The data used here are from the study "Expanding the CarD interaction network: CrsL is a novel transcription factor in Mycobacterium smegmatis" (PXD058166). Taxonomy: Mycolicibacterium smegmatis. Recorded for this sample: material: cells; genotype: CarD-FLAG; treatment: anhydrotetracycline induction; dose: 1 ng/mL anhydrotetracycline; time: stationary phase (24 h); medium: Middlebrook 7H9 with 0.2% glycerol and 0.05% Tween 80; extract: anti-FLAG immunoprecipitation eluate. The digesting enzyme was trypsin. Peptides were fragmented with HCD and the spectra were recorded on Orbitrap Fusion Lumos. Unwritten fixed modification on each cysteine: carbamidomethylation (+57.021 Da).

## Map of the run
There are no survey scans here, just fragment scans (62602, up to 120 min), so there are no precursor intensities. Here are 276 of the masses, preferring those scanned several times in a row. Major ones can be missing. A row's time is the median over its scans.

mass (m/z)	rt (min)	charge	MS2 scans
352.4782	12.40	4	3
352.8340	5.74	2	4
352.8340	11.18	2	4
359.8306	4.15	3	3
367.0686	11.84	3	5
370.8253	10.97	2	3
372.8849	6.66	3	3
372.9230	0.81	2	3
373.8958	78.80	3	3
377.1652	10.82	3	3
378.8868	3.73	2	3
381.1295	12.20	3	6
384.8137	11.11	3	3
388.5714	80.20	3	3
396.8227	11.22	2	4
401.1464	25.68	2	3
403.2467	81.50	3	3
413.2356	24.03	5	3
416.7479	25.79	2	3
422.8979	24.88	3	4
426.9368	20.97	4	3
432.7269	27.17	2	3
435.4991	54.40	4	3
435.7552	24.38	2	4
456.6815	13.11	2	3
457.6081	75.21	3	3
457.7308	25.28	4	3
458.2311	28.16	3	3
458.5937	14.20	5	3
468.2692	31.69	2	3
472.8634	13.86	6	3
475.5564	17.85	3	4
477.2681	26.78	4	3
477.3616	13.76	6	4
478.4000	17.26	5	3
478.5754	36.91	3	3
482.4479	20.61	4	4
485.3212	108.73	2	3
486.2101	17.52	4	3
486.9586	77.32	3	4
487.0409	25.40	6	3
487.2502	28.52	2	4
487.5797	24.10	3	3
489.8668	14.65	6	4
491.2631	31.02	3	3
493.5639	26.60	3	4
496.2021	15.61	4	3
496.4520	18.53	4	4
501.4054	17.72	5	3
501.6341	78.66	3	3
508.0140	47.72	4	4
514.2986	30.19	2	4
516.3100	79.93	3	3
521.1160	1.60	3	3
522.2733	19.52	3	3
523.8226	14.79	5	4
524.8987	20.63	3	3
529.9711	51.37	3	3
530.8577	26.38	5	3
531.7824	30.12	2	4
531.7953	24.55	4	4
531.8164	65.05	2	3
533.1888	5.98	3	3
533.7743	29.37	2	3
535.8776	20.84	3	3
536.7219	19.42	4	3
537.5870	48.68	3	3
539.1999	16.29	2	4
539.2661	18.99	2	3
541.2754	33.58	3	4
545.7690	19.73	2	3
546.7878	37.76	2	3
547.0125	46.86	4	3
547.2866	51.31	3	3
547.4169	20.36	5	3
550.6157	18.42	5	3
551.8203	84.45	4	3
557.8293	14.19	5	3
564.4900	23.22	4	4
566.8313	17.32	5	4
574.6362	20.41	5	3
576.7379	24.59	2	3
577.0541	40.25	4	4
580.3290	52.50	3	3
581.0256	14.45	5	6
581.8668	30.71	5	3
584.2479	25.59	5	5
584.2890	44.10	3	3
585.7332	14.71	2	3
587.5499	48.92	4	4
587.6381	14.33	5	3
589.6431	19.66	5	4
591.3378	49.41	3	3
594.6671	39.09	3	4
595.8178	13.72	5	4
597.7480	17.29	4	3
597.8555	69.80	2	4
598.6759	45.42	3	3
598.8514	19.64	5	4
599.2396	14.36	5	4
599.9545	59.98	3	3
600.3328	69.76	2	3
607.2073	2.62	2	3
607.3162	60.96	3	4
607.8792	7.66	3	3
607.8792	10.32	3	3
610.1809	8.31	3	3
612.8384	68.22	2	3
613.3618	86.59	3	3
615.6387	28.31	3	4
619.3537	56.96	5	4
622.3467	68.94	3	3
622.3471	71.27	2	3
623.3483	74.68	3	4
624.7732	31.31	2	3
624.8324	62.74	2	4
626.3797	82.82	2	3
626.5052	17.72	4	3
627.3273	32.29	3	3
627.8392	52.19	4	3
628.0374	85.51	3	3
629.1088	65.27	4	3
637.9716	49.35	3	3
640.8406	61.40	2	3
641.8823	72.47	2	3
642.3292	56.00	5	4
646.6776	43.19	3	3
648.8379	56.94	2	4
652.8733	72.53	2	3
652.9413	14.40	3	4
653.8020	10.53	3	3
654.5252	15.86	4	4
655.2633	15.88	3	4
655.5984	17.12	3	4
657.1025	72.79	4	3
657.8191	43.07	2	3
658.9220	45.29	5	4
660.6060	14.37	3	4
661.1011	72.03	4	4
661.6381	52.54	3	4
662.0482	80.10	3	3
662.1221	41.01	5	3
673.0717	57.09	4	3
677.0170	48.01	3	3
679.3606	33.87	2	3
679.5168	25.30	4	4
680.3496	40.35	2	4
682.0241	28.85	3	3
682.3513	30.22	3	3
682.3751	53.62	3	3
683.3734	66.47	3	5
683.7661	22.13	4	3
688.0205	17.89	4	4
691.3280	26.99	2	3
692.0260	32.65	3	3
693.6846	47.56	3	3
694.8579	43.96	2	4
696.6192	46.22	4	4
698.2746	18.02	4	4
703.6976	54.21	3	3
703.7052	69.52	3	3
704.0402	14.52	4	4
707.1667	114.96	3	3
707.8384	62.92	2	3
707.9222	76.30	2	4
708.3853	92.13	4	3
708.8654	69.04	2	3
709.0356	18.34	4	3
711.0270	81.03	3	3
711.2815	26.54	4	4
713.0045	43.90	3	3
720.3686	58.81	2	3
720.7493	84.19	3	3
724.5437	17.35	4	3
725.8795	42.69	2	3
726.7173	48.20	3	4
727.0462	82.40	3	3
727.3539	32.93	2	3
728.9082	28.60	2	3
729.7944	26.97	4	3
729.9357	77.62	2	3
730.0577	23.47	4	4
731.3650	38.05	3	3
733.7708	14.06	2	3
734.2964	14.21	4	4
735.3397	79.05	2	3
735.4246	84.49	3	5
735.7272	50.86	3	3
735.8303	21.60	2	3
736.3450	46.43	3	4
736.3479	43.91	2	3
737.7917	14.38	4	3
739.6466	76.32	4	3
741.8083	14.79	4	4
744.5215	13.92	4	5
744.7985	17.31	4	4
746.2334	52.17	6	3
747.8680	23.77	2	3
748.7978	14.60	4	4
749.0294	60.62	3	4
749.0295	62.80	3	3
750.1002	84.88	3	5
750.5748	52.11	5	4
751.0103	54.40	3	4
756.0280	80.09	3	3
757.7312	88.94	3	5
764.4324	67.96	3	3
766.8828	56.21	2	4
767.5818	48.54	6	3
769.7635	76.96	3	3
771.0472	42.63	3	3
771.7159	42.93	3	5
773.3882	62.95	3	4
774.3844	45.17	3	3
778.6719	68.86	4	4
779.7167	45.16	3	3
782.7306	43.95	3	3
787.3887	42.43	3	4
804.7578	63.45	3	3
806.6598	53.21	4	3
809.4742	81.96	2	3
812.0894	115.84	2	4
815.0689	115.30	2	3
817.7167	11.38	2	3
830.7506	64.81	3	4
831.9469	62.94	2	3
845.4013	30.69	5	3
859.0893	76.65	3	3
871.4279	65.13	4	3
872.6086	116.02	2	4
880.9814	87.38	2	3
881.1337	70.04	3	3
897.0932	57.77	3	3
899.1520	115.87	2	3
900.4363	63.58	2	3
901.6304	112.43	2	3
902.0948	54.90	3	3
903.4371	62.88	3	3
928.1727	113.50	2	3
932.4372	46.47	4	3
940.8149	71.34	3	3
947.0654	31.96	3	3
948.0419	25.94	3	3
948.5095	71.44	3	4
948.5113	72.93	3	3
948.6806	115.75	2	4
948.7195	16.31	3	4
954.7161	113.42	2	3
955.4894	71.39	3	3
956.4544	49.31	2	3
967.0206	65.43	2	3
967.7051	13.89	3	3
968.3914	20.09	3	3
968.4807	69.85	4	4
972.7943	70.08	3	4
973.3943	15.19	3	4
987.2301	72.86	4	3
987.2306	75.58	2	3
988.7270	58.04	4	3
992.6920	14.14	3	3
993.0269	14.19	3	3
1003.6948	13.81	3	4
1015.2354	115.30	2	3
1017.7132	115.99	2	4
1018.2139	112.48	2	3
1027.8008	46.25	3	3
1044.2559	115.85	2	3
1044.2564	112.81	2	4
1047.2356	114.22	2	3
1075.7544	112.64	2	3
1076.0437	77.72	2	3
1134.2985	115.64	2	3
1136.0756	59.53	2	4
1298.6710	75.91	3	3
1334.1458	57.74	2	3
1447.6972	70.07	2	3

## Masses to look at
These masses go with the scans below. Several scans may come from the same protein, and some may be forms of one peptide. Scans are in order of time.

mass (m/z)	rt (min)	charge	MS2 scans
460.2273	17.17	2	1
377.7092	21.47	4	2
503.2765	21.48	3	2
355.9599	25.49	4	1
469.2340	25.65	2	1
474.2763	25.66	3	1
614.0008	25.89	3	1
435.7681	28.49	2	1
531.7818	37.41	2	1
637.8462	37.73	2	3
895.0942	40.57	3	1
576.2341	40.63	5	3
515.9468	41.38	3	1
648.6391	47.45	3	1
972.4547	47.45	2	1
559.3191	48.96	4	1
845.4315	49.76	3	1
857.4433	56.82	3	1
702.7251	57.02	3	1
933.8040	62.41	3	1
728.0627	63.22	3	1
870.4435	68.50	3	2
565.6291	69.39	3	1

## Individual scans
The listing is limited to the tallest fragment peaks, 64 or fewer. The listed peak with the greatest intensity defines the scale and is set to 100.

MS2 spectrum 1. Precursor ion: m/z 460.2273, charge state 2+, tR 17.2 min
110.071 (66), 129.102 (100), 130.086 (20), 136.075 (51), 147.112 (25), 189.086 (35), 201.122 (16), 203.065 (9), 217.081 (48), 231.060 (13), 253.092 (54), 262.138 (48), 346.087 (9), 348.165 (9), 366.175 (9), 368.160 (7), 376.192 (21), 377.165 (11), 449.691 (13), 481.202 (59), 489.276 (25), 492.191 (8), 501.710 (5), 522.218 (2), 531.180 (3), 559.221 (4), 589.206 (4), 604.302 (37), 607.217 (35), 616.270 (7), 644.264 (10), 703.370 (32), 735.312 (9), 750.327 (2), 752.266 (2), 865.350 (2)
Interpreted peaks: 217.081 -> b_2, 604.302 -> y_6, 189.086 -> a_2, 703.370 -> y_7, 489.276 -> y_5, 376.192 -> y_4
Hits:
#1 SEVDLSGGR	very high
From: Alpha/beta hydrolase fold protein (bphD, I7FBN9)

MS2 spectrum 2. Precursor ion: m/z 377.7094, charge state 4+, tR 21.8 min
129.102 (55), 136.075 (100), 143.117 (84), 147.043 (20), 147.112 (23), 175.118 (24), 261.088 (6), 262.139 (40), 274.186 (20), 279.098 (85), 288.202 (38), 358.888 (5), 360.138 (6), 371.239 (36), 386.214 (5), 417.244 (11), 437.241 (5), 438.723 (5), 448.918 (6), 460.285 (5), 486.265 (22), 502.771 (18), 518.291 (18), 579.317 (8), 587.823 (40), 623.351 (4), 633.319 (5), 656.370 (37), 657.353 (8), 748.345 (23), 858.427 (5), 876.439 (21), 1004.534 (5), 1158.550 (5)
Interpreted peaks: 136.075 -> Imm-Y, 587.823 -> y_10^2, 288.202 -> y_2, 175.118 -> y_1, 748.345 -> y_6, 486.265 -> b_5-H2O, 876.439 -> y_7, 502.771 -> y_8^2, 518.291 -> y_4, 417.244 -> y_3, 448.918 -> y_12^3, 1004.534 -> y_8, 633.319 -> y_5, 438.723 -> y_7^2, 858.427 -> y_7-H2O
Hits:
#1 YGIGLKKDDTELR	very high
From: Glutamate binding protein (MSMEG_2727, A0QVX3)

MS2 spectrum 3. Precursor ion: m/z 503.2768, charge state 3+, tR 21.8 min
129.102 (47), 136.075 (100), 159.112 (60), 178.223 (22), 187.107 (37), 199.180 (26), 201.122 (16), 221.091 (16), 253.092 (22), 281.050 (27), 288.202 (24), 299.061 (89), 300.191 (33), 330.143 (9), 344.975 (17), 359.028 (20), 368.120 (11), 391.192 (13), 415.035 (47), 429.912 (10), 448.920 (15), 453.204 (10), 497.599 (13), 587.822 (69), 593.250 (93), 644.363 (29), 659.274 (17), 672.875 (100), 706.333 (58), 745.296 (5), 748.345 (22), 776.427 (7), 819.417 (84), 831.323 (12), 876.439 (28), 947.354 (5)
Same neutral mass as scan 2, in a different charge state and at about the same time. The peaks in common include scan 2's y_2, y_6, y_7, y_10^2 and y_12^3.
Interpreted peaks: 672.875 -> y_12^2, 136.075 -> Imm-Y, 587.822 -> y_10^2, 644.363 -> y_11^2, 876.439 -> y_7, 288.202 -> y_2, 748.345 -> y_6, 221.091 -> b_2, 448.920 -> y_12^3, 497.599 -> precursor-NH3^3, 391.192 -> b_4, 429.912 -> y_11^3
Hits:
#1 YGIGLKKDDTELR	very high
From: Glutamate binding protein (MSMEG_2727, A0QVX3)
Likely interfering peptide: SVLISDSER (2+), giving 187.107 -> b_2, 300.191 -> b_3, 593.250 -> y_5, 706.333 -> y_6, 819.417 -> y_7

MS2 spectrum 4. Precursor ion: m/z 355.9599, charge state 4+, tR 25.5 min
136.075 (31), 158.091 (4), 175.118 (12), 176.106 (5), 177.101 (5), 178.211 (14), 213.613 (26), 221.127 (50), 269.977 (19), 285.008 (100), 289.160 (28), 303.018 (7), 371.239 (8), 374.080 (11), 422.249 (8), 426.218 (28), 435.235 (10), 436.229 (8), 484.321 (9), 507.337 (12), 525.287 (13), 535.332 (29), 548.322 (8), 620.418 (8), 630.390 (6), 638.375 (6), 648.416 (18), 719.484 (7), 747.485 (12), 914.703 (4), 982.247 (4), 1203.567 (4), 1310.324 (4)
Interpreted peaks: 221.127 -> a_2, 535.332 -> int(PRPAL), 426.218 -> y_4, 289.160 -> y_3, 213.613 -> y_4^2, 648.416 -> int(PRPALI), 525.287 -> y_5, 175.118 -> y_1, 422.249 -> int(PRPA), 638.375 -> y_6, 158.091 -> y_1-NH3
Hits:
#1 TFPRPALIVHGGR	high
From: Alpha/beta hydrolase fold protein (bphD, I7FBN9)

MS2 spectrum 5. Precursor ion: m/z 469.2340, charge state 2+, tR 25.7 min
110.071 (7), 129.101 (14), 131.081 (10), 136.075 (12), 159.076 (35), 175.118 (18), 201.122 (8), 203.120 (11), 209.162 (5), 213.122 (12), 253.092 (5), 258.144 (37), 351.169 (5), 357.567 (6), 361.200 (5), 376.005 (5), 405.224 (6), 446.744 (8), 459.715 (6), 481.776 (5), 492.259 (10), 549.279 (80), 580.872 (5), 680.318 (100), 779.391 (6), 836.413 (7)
Interpreted peaks: 680.318 -> y_6, 549.279 -> y_5, 258.144 -> b_3, 159.076 -> b_2, 175.118 -> y_1, 131.081 -> a_2, 492.259 -> y_4, 836.413 -> y_8, 779.391 -> y_7, 405.224 -> y_3
Hits:
#1 TGVMGSVMR	very high
From: Alpha/beta hydrolase fold protein (bphD, I7FBN9)

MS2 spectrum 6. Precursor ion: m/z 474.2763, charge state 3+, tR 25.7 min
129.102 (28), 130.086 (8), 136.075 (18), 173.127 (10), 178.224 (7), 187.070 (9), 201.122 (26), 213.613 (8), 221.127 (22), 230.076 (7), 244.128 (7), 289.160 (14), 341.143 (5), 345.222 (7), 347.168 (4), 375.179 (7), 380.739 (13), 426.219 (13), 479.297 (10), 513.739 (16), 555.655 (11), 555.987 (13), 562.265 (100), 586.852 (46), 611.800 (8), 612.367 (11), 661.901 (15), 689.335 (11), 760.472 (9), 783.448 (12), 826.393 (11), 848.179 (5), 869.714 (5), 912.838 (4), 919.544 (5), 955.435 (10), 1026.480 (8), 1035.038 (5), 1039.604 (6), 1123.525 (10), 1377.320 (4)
The same neutral mass as scan 4, in a different charge state and at about the same time. The peaks in common include that scan's y_3, y_4 and y_4^2.
Interpreted peaks: 586.852 -> y_11^2, 221.127 -> a_2, 289.160 -> y_3, 426.219 -> y_4, 783.448 -> b_7, 213.613 -> y_4^2, 919.544 -> y_9
Hits:
#1 TFPRPALIVHGGR	high
From: Alpha/beta hydrolase fold protein (bphD, I7FBN9)
Likely interfering peptide: ISVPAEHEQWAR (3+), giving 201.122 -> b_2, 689.335 -> y_5, 826.393 -> y_6, 955.435 -> y_7, 1123.525 -> y_9

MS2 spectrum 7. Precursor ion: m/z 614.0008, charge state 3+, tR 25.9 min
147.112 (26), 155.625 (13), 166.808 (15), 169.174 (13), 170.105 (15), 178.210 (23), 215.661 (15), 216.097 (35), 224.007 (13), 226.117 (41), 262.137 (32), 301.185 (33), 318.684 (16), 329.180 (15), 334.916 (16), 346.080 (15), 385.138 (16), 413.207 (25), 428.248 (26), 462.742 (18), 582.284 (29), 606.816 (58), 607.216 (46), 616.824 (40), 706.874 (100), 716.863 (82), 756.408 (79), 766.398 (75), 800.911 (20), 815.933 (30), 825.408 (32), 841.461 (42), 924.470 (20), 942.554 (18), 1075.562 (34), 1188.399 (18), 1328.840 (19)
Interpreted peaks: 706.874 -> y_13^2, 756.408 -> y_14^2, 606.816 -> y_11^2, 841.461 -> y_16^2, 216.097 -> b_3, 1075.562 -> y_10, 301.185 -> a_4, 428.248 -> b_5, 329.180 -> b_4
Hits:
#1 SAGLVTVHGDATKSDILR	high
From: Transmembrane cation transporter (MSMEI_1903, I7FA13)

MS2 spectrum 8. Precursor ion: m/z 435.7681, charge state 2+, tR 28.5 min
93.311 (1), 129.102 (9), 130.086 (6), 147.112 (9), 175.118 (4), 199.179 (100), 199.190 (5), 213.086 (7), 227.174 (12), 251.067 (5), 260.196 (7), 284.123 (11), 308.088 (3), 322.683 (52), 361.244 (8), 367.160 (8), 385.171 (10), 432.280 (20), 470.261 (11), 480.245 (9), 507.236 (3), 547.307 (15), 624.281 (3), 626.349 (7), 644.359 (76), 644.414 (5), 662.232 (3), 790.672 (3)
Interpreted peaks: 199.179 -> a_2, 644.359 -> y_6, 322.683 -> y_6^2, 432.280 -> y_4, 547.307 -> y_5, 227.174 -> b_2, 284.123 -> int(PDA), 385.171 -> int(PDAT), 147.112 -> y_1, 129.102 -> y_1-H2O, 361.244 -> y_3, 260.196 -> y_2, 626.349 -> y_6-H2O, 213.086 -> int(PD), 130.086 -> y_1-NH3
Hits:
#1 LIPDATLK	very high
From: Alpha/beta hydrolase fold protein (bphD, I7FBN9)

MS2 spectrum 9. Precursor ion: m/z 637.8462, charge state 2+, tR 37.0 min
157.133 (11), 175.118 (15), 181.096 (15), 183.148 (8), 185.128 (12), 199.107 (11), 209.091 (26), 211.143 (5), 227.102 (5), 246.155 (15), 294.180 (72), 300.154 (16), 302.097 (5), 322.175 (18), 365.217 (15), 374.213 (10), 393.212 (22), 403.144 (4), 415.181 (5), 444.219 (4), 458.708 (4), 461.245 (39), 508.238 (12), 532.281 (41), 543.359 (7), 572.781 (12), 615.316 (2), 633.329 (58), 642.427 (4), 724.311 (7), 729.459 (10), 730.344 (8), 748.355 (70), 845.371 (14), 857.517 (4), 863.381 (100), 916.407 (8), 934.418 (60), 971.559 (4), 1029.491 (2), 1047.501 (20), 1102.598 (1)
Interpreted peaks: 175.118 -> y_1, 729.459 -> y_7, 543.359 -> y_5, 971.559 -> y_9, 642.427 -> y_6, 857.517 -> y_8, 1102.598 -> y_10
Hits:
#1 TAMNQSVAAIIR	high
From: Alpha/beta hydrolase fold protein (bphD, I7FBN9)

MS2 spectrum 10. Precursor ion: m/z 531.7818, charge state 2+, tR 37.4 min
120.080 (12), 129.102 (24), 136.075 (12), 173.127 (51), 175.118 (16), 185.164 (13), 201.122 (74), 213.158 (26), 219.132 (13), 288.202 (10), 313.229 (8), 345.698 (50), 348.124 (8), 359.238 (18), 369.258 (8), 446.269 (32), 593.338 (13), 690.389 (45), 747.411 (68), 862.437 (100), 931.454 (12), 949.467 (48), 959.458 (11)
Interpreted peaks: 862.437 -> y_8, 201.122 -> b_2, 747.411 -> y_7, 173.127 -> a_2, 345.698 -> y_6^2, 949.467 -> y_9, 690.389 -> y_6, 446.269 -> y_4, 359.238 -> y_3, 175.118 -> y_1, 593.338 -> y_5, 931.454 -> y_9-H2O, 120.080 -> Imm-F, 288.202 -> y_2
Hits:
#1 LSDGPFSAIR	very high
From: Alpha/beta hydrolase fold protein (bphD, I7FBN9)

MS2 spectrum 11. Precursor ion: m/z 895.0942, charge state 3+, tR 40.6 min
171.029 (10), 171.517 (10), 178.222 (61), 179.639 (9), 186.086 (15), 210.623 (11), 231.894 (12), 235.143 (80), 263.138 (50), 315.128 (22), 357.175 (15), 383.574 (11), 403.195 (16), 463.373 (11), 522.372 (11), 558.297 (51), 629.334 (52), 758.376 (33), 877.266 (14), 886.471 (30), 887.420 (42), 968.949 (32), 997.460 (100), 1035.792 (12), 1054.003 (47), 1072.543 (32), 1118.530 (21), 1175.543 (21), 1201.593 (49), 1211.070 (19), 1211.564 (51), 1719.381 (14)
Interpreted peaks: 997.460 -> b_9, 235.143 -> a_2, 629.334 -> y_6, 558.297 -> y_5, 1211.564 -> y_21^2 13C, 263.138 -> b_2, 1201.593 -> y_10, 1054.003 -> y_18^2, 887.420 -> y_15^2, 758.376 -> y_7, 1072.543 -> y_9, 968.949 -> y_16^2, 886.471 -> y_8, 315.128 -> int(ANE), 1118.530 -> y_19^2, 1175.543 -> y_20^2, 1211.070 -> y_21^2, 186.086 -> int(AN), 357.175 -> int(NEL)
Hits:
#1 YVANELGYSEDQIEWKEAPSAQR	very high
From: Glutamate binding protein (MSMEG_2727, A0QVX3)

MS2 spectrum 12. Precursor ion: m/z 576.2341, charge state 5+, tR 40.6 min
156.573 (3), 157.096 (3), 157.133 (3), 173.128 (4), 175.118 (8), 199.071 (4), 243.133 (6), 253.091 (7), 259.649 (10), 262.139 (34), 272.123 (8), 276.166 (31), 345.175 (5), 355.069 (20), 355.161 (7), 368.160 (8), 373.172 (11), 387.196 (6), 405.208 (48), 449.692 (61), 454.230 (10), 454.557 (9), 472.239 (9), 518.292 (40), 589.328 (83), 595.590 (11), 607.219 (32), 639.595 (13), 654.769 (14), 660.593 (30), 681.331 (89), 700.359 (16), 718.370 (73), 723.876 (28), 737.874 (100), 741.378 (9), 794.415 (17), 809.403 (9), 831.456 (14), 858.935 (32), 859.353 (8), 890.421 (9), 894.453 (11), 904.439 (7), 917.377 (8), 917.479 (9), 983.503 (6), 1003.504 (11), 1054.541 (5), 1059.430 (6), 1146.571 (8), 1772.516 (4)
Interpreted peaks: no ion series assigned
Hits: unidentified

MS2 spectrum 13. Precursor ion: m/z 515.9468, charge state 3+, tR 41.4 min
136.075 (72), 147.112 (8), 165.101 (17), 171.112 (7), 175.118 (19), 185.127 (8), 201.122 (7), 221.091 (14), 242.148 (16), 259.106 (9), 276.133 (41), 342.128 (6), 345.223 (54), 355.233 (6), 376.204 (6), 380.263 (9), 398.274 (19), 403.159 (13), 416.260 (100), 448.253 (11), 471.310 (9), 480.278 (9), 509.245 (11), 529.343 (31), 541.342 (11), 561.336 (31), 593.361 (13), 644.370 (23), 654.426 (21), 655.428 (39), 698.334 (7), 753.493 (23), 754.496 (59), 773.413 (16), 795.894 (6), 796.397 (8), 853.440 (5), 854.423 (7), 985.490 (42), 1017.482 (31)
Interpreted peaks: 416.260 -> y_4, 136.075 -> Imm-Y, 345.223 -> y_3, 985.490 -> y_9, 561.336 -> b_5, 1017.482 -> b_9, 529.343 -> y_5, 644.370 -> y_6, 175.118 -> y_1, 398.274 -> int(GVKI), 773.413 -> b_7, 242.148 -> int(LAG), 221.091 -> b_2, 509.245 -> b_9^2, 448.253 -> b_4, 185.127 -> int(LA), 171.112 -> int(GL), 342.128 -> int(PDE), 355.233 -> int(LAGL)
Hits:
#1 YGVKIPDEDLAGLR	very high
From: Meromycolate extension acyl carrier protein (acpM, A0R0B3)

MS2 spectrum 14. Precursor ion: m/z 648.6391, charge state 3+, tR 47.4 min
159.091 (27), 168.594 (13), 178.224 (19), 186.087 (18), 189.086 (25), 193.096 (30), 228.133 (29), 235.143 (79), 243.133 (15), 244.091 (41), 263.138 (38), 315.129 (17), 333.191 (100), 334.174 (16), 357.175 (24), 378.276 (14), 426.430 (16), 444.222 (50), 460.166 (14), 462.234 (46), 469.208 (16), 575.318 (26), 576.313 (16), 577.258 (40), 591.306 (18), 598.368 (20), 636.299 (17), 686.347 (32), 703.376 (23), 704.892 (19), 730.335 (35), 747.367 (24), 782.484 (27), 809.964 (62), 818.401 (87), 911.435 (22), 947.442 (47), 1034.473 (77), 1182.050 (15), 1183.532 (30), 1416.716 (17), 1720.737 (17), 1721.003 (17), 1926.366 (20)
Interpreted peaks: 333.191 -> y_2, 818.401 -> y_6, 235.143 -> a_2, 1034.473 -> y_8, 444.222 -> y_3-H2O, 947.442 -> y_7, 462.234 -> y_3, 244.091 -> int(NE), 577.258 -> b_5, 263.138 -> b_2, 730.335 -> b_7-NH3, 686.347 -> y_5-NH3, 159.091 -> Imm-W, 575.318 -> y_4, 747.367 -> b_7, 357.175 -> int(NEL), 703.376 -> y_5, 186.087 -> int(AN), 315.129 -> int(ANE), 334.174 -> b_3, 243.133 -> int(EL), 460.166 -> int(SEDQ)
Hits:
#1 YVANELGYSEDQIEWK	very high
From: Glutamate binding protein (MSMEG_2727, A0QVX3)

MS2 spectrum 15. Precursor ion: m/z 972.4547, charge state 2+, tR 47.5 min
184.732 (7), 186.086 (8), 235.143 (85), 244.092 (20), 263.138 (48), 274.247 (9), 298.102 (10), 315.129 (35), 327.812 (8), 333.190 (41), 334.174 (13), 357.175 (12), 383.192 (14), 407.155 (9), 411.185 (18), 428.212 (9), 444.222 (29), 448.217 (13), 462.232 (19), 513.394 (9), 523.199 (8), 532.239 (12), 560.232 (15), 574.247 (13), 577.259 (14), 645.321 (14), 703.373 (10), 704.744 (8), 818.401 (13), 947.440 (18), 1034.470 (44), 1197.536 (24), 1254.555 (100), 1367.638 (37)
Same neutral mass as scan 14, at another charge and at about the same time. Recurring here: that scan's b_3, b_5, y_2, y_3, y_5, y_6, y_7 and y_8.
Interpreted peaks: 1254.555 -> y_10, 235.143 -> a_2, 263.138 -> b_2, 1034.470 -> y_8, 333.190 -> y_2, 1367.638 -> y_11, 315.129 -> int(ANE), 444.222 -> y_3-H2O, 1197.536 -> y_9, 244.092 -> int(NE), 462.232 -> y_3, 947.440 -> y_7, 560.232 -> b_5-NH3, 577.259 -> b_5, 818.401 -> y_6, 334.174 -> b_3, 448.217 -> b_4, 357.175 -> int(NEL), 703.373 -> y_5, 428.212 -> int(ANEL), 186.086 -> int(AN)
Hits:
#1 YVANELGYSEDQIEWK	very high
From: Glutamate binding protein (MSMEG_2727, A0QVX3)

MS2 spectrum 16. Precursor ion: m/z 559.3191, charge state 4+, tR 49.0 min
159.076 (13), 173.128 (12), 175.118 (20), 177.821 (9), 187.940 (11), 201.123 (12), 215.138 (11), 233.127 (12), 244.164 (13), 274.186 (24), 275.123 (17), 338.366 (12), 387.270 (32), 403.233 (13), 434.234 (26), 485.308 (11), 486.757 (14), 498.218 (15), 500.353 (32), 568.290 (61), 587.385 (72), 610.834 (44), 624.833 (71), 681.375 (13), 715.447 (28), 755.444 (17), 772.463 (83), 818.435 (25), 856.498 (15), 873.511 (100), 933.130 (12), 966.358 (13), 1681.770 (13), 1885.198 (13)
Interpreted peaks: 873.511 -> y_8, 772.463 -> y_7, 587.385 -> y_5, 624.833 -> b_11^2, 568.290 -> b_10^2, 500.353 -> y_4, 387.270 -> y_3, 715.447 -> y_6, 818.435 -> b_7, 274.186 -> y_2, 175.118 -> y_1, 755.444 -> y_7-NH3, 486.757 -> b_9^2, 159.076 -> int(TG), 681.375 -> b_12^2, 201.123 -> int(SL), 173.128 -> int(SL-CO), 485.308 -> b_4, 215.138 -> int(IT)
Hits:
#1 KEKVDFAGPYLITGQSLLVR	very high
From: Glutamate binding protein (MSMEG_2727, A0QVX3)

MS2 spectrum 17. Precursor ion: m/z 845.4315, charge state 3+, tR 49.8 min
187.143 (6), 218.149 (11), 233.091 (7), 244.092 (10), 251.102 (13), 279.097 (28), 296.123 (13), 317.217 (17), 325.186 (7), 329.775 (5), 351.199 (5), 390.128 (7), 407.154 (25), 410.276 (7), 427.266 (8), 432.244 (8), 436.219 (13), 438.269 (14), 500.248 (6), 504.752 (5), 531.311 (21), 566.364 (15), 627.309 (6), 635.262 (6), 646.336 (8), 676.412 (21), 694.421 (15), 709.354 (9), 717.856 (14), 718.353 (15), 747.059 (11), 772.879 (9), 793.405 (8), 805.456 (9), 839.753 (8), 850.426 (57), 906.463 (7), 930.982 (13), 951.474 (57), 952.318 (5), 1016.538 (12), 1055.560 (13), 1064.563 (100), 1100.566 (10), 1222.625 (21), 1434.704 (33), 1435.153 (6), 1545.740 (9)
Interpreted peaks: 1064.563 -> y_10, 951.474 -> y_9, 850.426 -> y_8, 1434.704 -> y_14, 279.097 -> b_2, 407.154 -> b_3, 531.311 -> y_5, 1222.625 -> y_12, 317.217 -> y_3, 566.364 -> int(PGLGLK), 718.353 -> y_14^2 13C, 717.856 -> y_14^2, 438.269 -> int(PGLGL), 930.982 -> y_18^2, 251.102 -> a_2, 1055.560 -> y_21-H2O^2, 218.149 -> y_2, 244.092 -> int(DQ), 1100.566 -> b_10, 1545.740 -> y_15-NH3, 772.879 -> y_15-H2O^2, 793.405 -> y_7, 432.244 -> y_4, 646.336 -> y_6, 427.266 -> int(GLKQ), 839.753 -> precursor-NH3^3, 325.186 -> int(PGLG), 390.128 -> b_3-NH3
Hits:
#1 YDQPGLGLKQPDGTLTGFDVDVAK	very high
From: Glutamate binding protein (MSMEG_2727, A0QVX3)

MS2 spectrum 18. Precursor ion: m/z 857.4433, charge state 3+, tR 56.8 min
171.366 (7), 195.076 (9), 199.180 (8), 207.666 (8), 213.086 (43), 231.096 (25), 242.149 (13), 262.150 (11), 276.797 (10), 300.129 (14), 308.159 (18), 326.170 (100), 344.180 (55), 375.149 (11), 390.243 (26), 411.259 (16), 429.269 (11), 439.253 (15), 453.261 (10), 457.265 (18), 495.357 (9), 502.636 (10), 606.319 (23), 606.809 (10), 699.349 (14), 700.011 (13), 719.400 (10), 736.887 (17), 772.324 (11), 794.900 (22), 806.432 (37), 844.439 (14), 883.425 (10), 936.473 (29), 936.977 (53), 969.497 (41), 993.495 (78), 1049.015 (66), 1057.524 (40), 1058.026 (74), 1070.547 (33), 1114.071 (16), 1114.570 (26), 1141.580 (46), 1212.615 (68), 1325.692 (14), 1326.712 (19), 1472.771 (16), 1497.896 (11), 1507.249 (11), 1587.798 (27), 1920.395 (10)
Interpreted peaks: 326.170 -> b_3-H2O, 993.495 -> y_18^2, 1058.026 -> y_19^2 13C, 1212.615 -> y_11, 1049.015 -> y_19-NH3^2, 344.180 -> b_3, 936.977 -> y_17^2 13C, 1141.580 -> y_10, 213.086 -> b_2-H2O, 969.497 -> y_8, 1057.524 -> y_19^2, 806.432 -> y_7, 1070.547 -> y_9, 936.473 -> y_17^2, 1587.798 -> y_14, 1114.570 -> y_20^2 13C, 390.243 -> y_3, 231.096 -> b_2, 606.319 -> y_5, 457.265 -> b_4, 736.887 -> y_13^2, 1472.771 -> y_13, 1114.071 -> y_20^2, 439.253 -> b_4-H2O, 300.129 -> int(QNG), 1325.692 -> y_12, 242.149 -> int(IQ), 429.269 -> a_4, 719.400 -> y_6, 606.809 -> y_11^2
Hits:
#1 ETLIQNGQVDFIAATYSITDSRK	very high
From: Glutamate binding protein (MSMEG_2727, A0QVX3)

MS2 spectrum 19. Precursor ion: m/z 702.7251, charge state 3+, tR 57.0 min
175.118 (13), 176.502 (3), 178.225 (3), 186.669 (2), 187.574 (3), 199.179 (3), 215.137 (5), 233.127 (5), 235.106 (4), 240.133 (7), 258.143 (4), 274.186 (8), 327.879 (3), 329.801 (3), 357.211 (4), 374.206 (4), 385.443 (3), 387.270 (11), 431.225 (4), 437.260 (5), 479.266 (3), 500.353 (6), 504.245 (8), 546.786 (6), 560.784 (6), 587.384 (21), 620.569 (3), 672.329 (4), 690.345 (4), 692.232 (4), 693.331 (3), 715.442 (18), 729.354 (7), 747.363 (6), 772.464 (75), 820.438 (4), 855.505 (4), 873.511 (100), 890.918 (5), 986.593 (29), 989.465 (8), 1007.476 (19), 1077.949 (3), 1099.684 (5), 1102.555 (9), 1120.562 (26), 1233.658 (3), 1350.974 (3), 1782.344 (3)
Compared with scan 16, this peptide measures about 128.09 Da lighter. Shared peaks include scan 16's y_1, y_2, y_3, y_4, y_5, y_6, y_7 and y_8. Moved by the same mass, divided by the ion's charge: that scan's b_4 to 357.211 (b_3 here), b_7 to 690.345 (b_6 here), b_10^2 to 504.245 (b_9^2 here), b_11^2 to 560.784 (b_10^2 here).
Interpreted peaks: 873.511 -> y_8, 772.464 -> y_7, 986.593 -> y_9, 1120.562 -> b_10, 587.384 -> y_5, 1007.476 -> b_9, 715.442 -> y_6, 175.118 -> y_1, 387.270 -> y_3, 1102.555 -> b_10-H2O, 504.245 -> b_9^2, 274.186 -> y_2, 989.465 -> b_9-H2O, 729.354 -> b_7-H2O, 240.133 -> b_2-H2O, 500.353 -> y_4, 560.784 -> b_10^2, 747.363 -> b_7, 215.137 -> int(IT), 1099.684 -> y_10, 437.260 -> y_8^2, 431.225 -> int(GPYL), 690.345 -> b_6, 855.505 -> y_8-H2O, 374.206 -> int(PYL), 672.329 -> b_6-H2O, 258.143 -> b_2, 357.211 -> b_3
Hits:
#1 EKVDFAGPYLITGQSLLVR	very high
From: Glutamate binding protein (MSMEG_2727, A0QVX3)

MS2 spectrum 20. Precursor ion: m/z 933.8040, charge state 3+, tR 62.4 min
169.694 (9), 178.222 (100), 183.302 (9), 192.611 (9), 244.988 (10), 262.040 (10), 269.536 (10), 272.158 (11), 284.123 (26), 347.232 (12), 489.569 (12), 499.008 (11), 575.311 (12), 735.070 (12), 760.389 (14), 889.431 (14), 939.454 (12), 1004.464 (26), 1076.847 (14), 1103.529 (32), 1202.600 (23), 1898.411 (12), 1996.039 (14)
Interpreted peaks: 1103.529 -> y_10, 1004.464 -> y_9, 284.123 -> int(PAD), 1202.600 -> y_11, 760.389 -> y_7, 889.431 -> y_8, 575.311 -> y_5, 272.158 -> b_3
Hits:
#1 TAVAAMVGDDVAPADIVVVDENASALER as its M+1 isotope	high
From: Transmembrane cation transporter (MSMEI_1903, I7FA13)

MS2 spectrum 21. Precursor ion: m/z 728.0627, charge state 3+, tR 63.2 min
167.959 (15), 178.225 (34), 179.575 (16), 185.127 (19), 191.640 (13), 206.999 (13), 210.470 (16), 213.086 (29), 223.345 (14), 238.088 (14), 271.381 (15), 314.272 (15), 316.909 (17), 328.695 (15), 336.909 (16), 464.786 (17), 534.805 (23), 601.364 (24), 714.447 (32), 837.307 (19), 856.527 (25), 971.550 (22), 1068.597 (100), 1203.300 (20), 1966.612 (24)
Interpreted peaks: 1068.597 -> y_10, 714.447 -> y_6, 213.086 -> int(PD), 856.527 -> y_8, 601.364 -> y_5, 534.805 -> y_10^2, 971.550 -> y_9, 185.127 -> b_2
Hits:
#1 LAAIDSNLTSQPDAALVDVLR	high
From: Transmembrane cation transporter (MSMEI_1903, I7FA13)

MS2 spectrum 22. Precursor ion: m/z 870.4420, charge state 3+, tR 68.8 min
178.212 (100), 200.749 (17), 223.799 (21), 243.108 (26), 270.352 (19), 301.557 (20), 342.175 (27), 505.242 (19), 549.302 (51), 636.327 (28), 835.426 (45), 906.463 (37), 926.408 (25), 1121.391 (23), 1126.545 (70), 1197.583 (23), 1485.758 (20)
Interpreted peaks: 1126.545 -> y_11, 549.302 -> y_5, 835.426 -> y_8, 906.463 -> y_9, 636.327 -> y_6, 342.175 -> b_4, 243.108 -> b_3, 1197.583 -> y_12
Hits:
#1 NGAVDALTTDEVILAGYAAQSPGTFK	high
From: Glutamate binding protein (MSMEG_2727, A0QVX3)

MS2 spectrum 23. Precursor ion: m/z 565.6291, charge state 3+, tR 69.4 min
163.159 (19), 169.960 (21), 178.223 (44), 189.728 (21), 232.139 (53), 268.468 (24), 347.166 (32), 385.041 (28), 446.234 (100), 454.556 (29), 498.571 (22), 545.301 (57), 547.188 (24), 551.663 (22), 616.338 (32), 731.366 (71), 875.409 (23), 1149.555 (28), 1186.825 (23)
Interpreted peaks: 446.234 -> y_4, 731.366 -> y_7, 545.301 -> y_5, 232.139 -> y_2, 616.338 -> y_6, 347.166 -> y_3, 1149.555 -> y_11
Hits:
#1 LVAYVGDFVDAVVDGR	high
From: Alpha/beta hydrolase fold protein (bphD, I7FBN9)

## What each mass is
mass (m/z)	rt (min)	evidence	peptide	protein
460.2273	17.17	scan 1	SEVDLSGGR	bphD
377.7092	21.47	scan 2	YGIGLKKDDTELR	Glutamate binding protein (A0QVX3)
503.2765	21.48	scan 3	YGIGLKKDDTELR	Glutamate binding protein (A0QVX3)
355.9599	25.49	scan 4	TFPRPALIVHGGR	bphD
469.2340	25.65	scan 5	TGVMGSVMR	bphD
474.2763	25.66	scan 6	TFPRPALIVHGGR	bphD
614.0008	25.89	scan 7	SAGLVTVHGDATKSDILR	Transmembrane cation transporter (I7FA13)
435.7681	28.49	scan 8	LIPDATLK	bphD
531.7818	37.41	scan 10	LSDGPFSAIR	bphD
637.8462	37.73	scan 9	TAMNQSVAAIIR	bphD
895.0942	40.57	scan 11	YVANELGYSEDQIEWKEAPSAQR	Glutamate binding protein (A0QVX3)
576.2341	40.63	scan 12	unlabelled	-
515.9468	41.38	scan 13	YGVKIPDEDLAGLR	acpM
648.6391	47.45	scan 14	YVANELGYSEDQIEWK	Glutamate binding protein (A0QVX3)
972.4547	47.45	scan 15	YVANELGYSEDQIEWK	Glutamate binding protein (A0QVX3)
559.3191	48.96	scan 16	KEKVDFAGPYLITGQSLLVR	Glutamate binding protein (A0QVX3)
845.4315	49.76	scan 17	YDQPGLGLKQPDGTLTGFDVDVAK	Glutamate binding protein (A0QVX3)
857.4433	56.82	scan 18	ETLIQNGQVDFIAATYSITDSRK	Glutamate binding protein (A0QVX3)
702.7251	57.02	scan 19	EKVDFAGPYLITGQSLLVR	Glutamate binding protein (A0QVX3)
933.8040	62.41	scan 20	TAVAAMVGDDVAPADIVVVDENASALER as its M+1 isotope	Transmembrane cation transporter (I7FA13)
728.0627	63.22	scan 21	LAAIDSNLTSQPDAALVDVLR	Transmembrane cation transporter (I7FA13)
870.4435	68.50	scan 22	NGAVDALTTDEVILAGYAAQSPGTFK	Glutamate binding protein (A0QVX3)
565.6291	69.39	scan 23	LVAYVGDFVDAVVDGR	bphD

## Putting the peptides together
- Scans 1, 4, 5, 6, 8, 9, 10 and 23: 7 peptides of Alpha/beta hydrolase fold protein (bphD, I7FBN9). These scans cover residues 4-12, 79-94, 133-142, 152-160, 167-178, 227-239 and 254-261 of its 293 residues.
- Scans 2, 3, 11, 14, 15, 16, 17, 18, 19 and 22: 8 peptides of Glutamate binding protein (MSMEG_2727, A0QVX3). These scans cover residues 43-131, 185-210 and 221-233 of its 273 residues.
- Scans 7, 20 and 21: 3 peptides of Transmembrane cation transporter (MSMEI_1903, I7FA13). These scans cover residues 10-30, 167-194 and 197-214 of its 364 residues.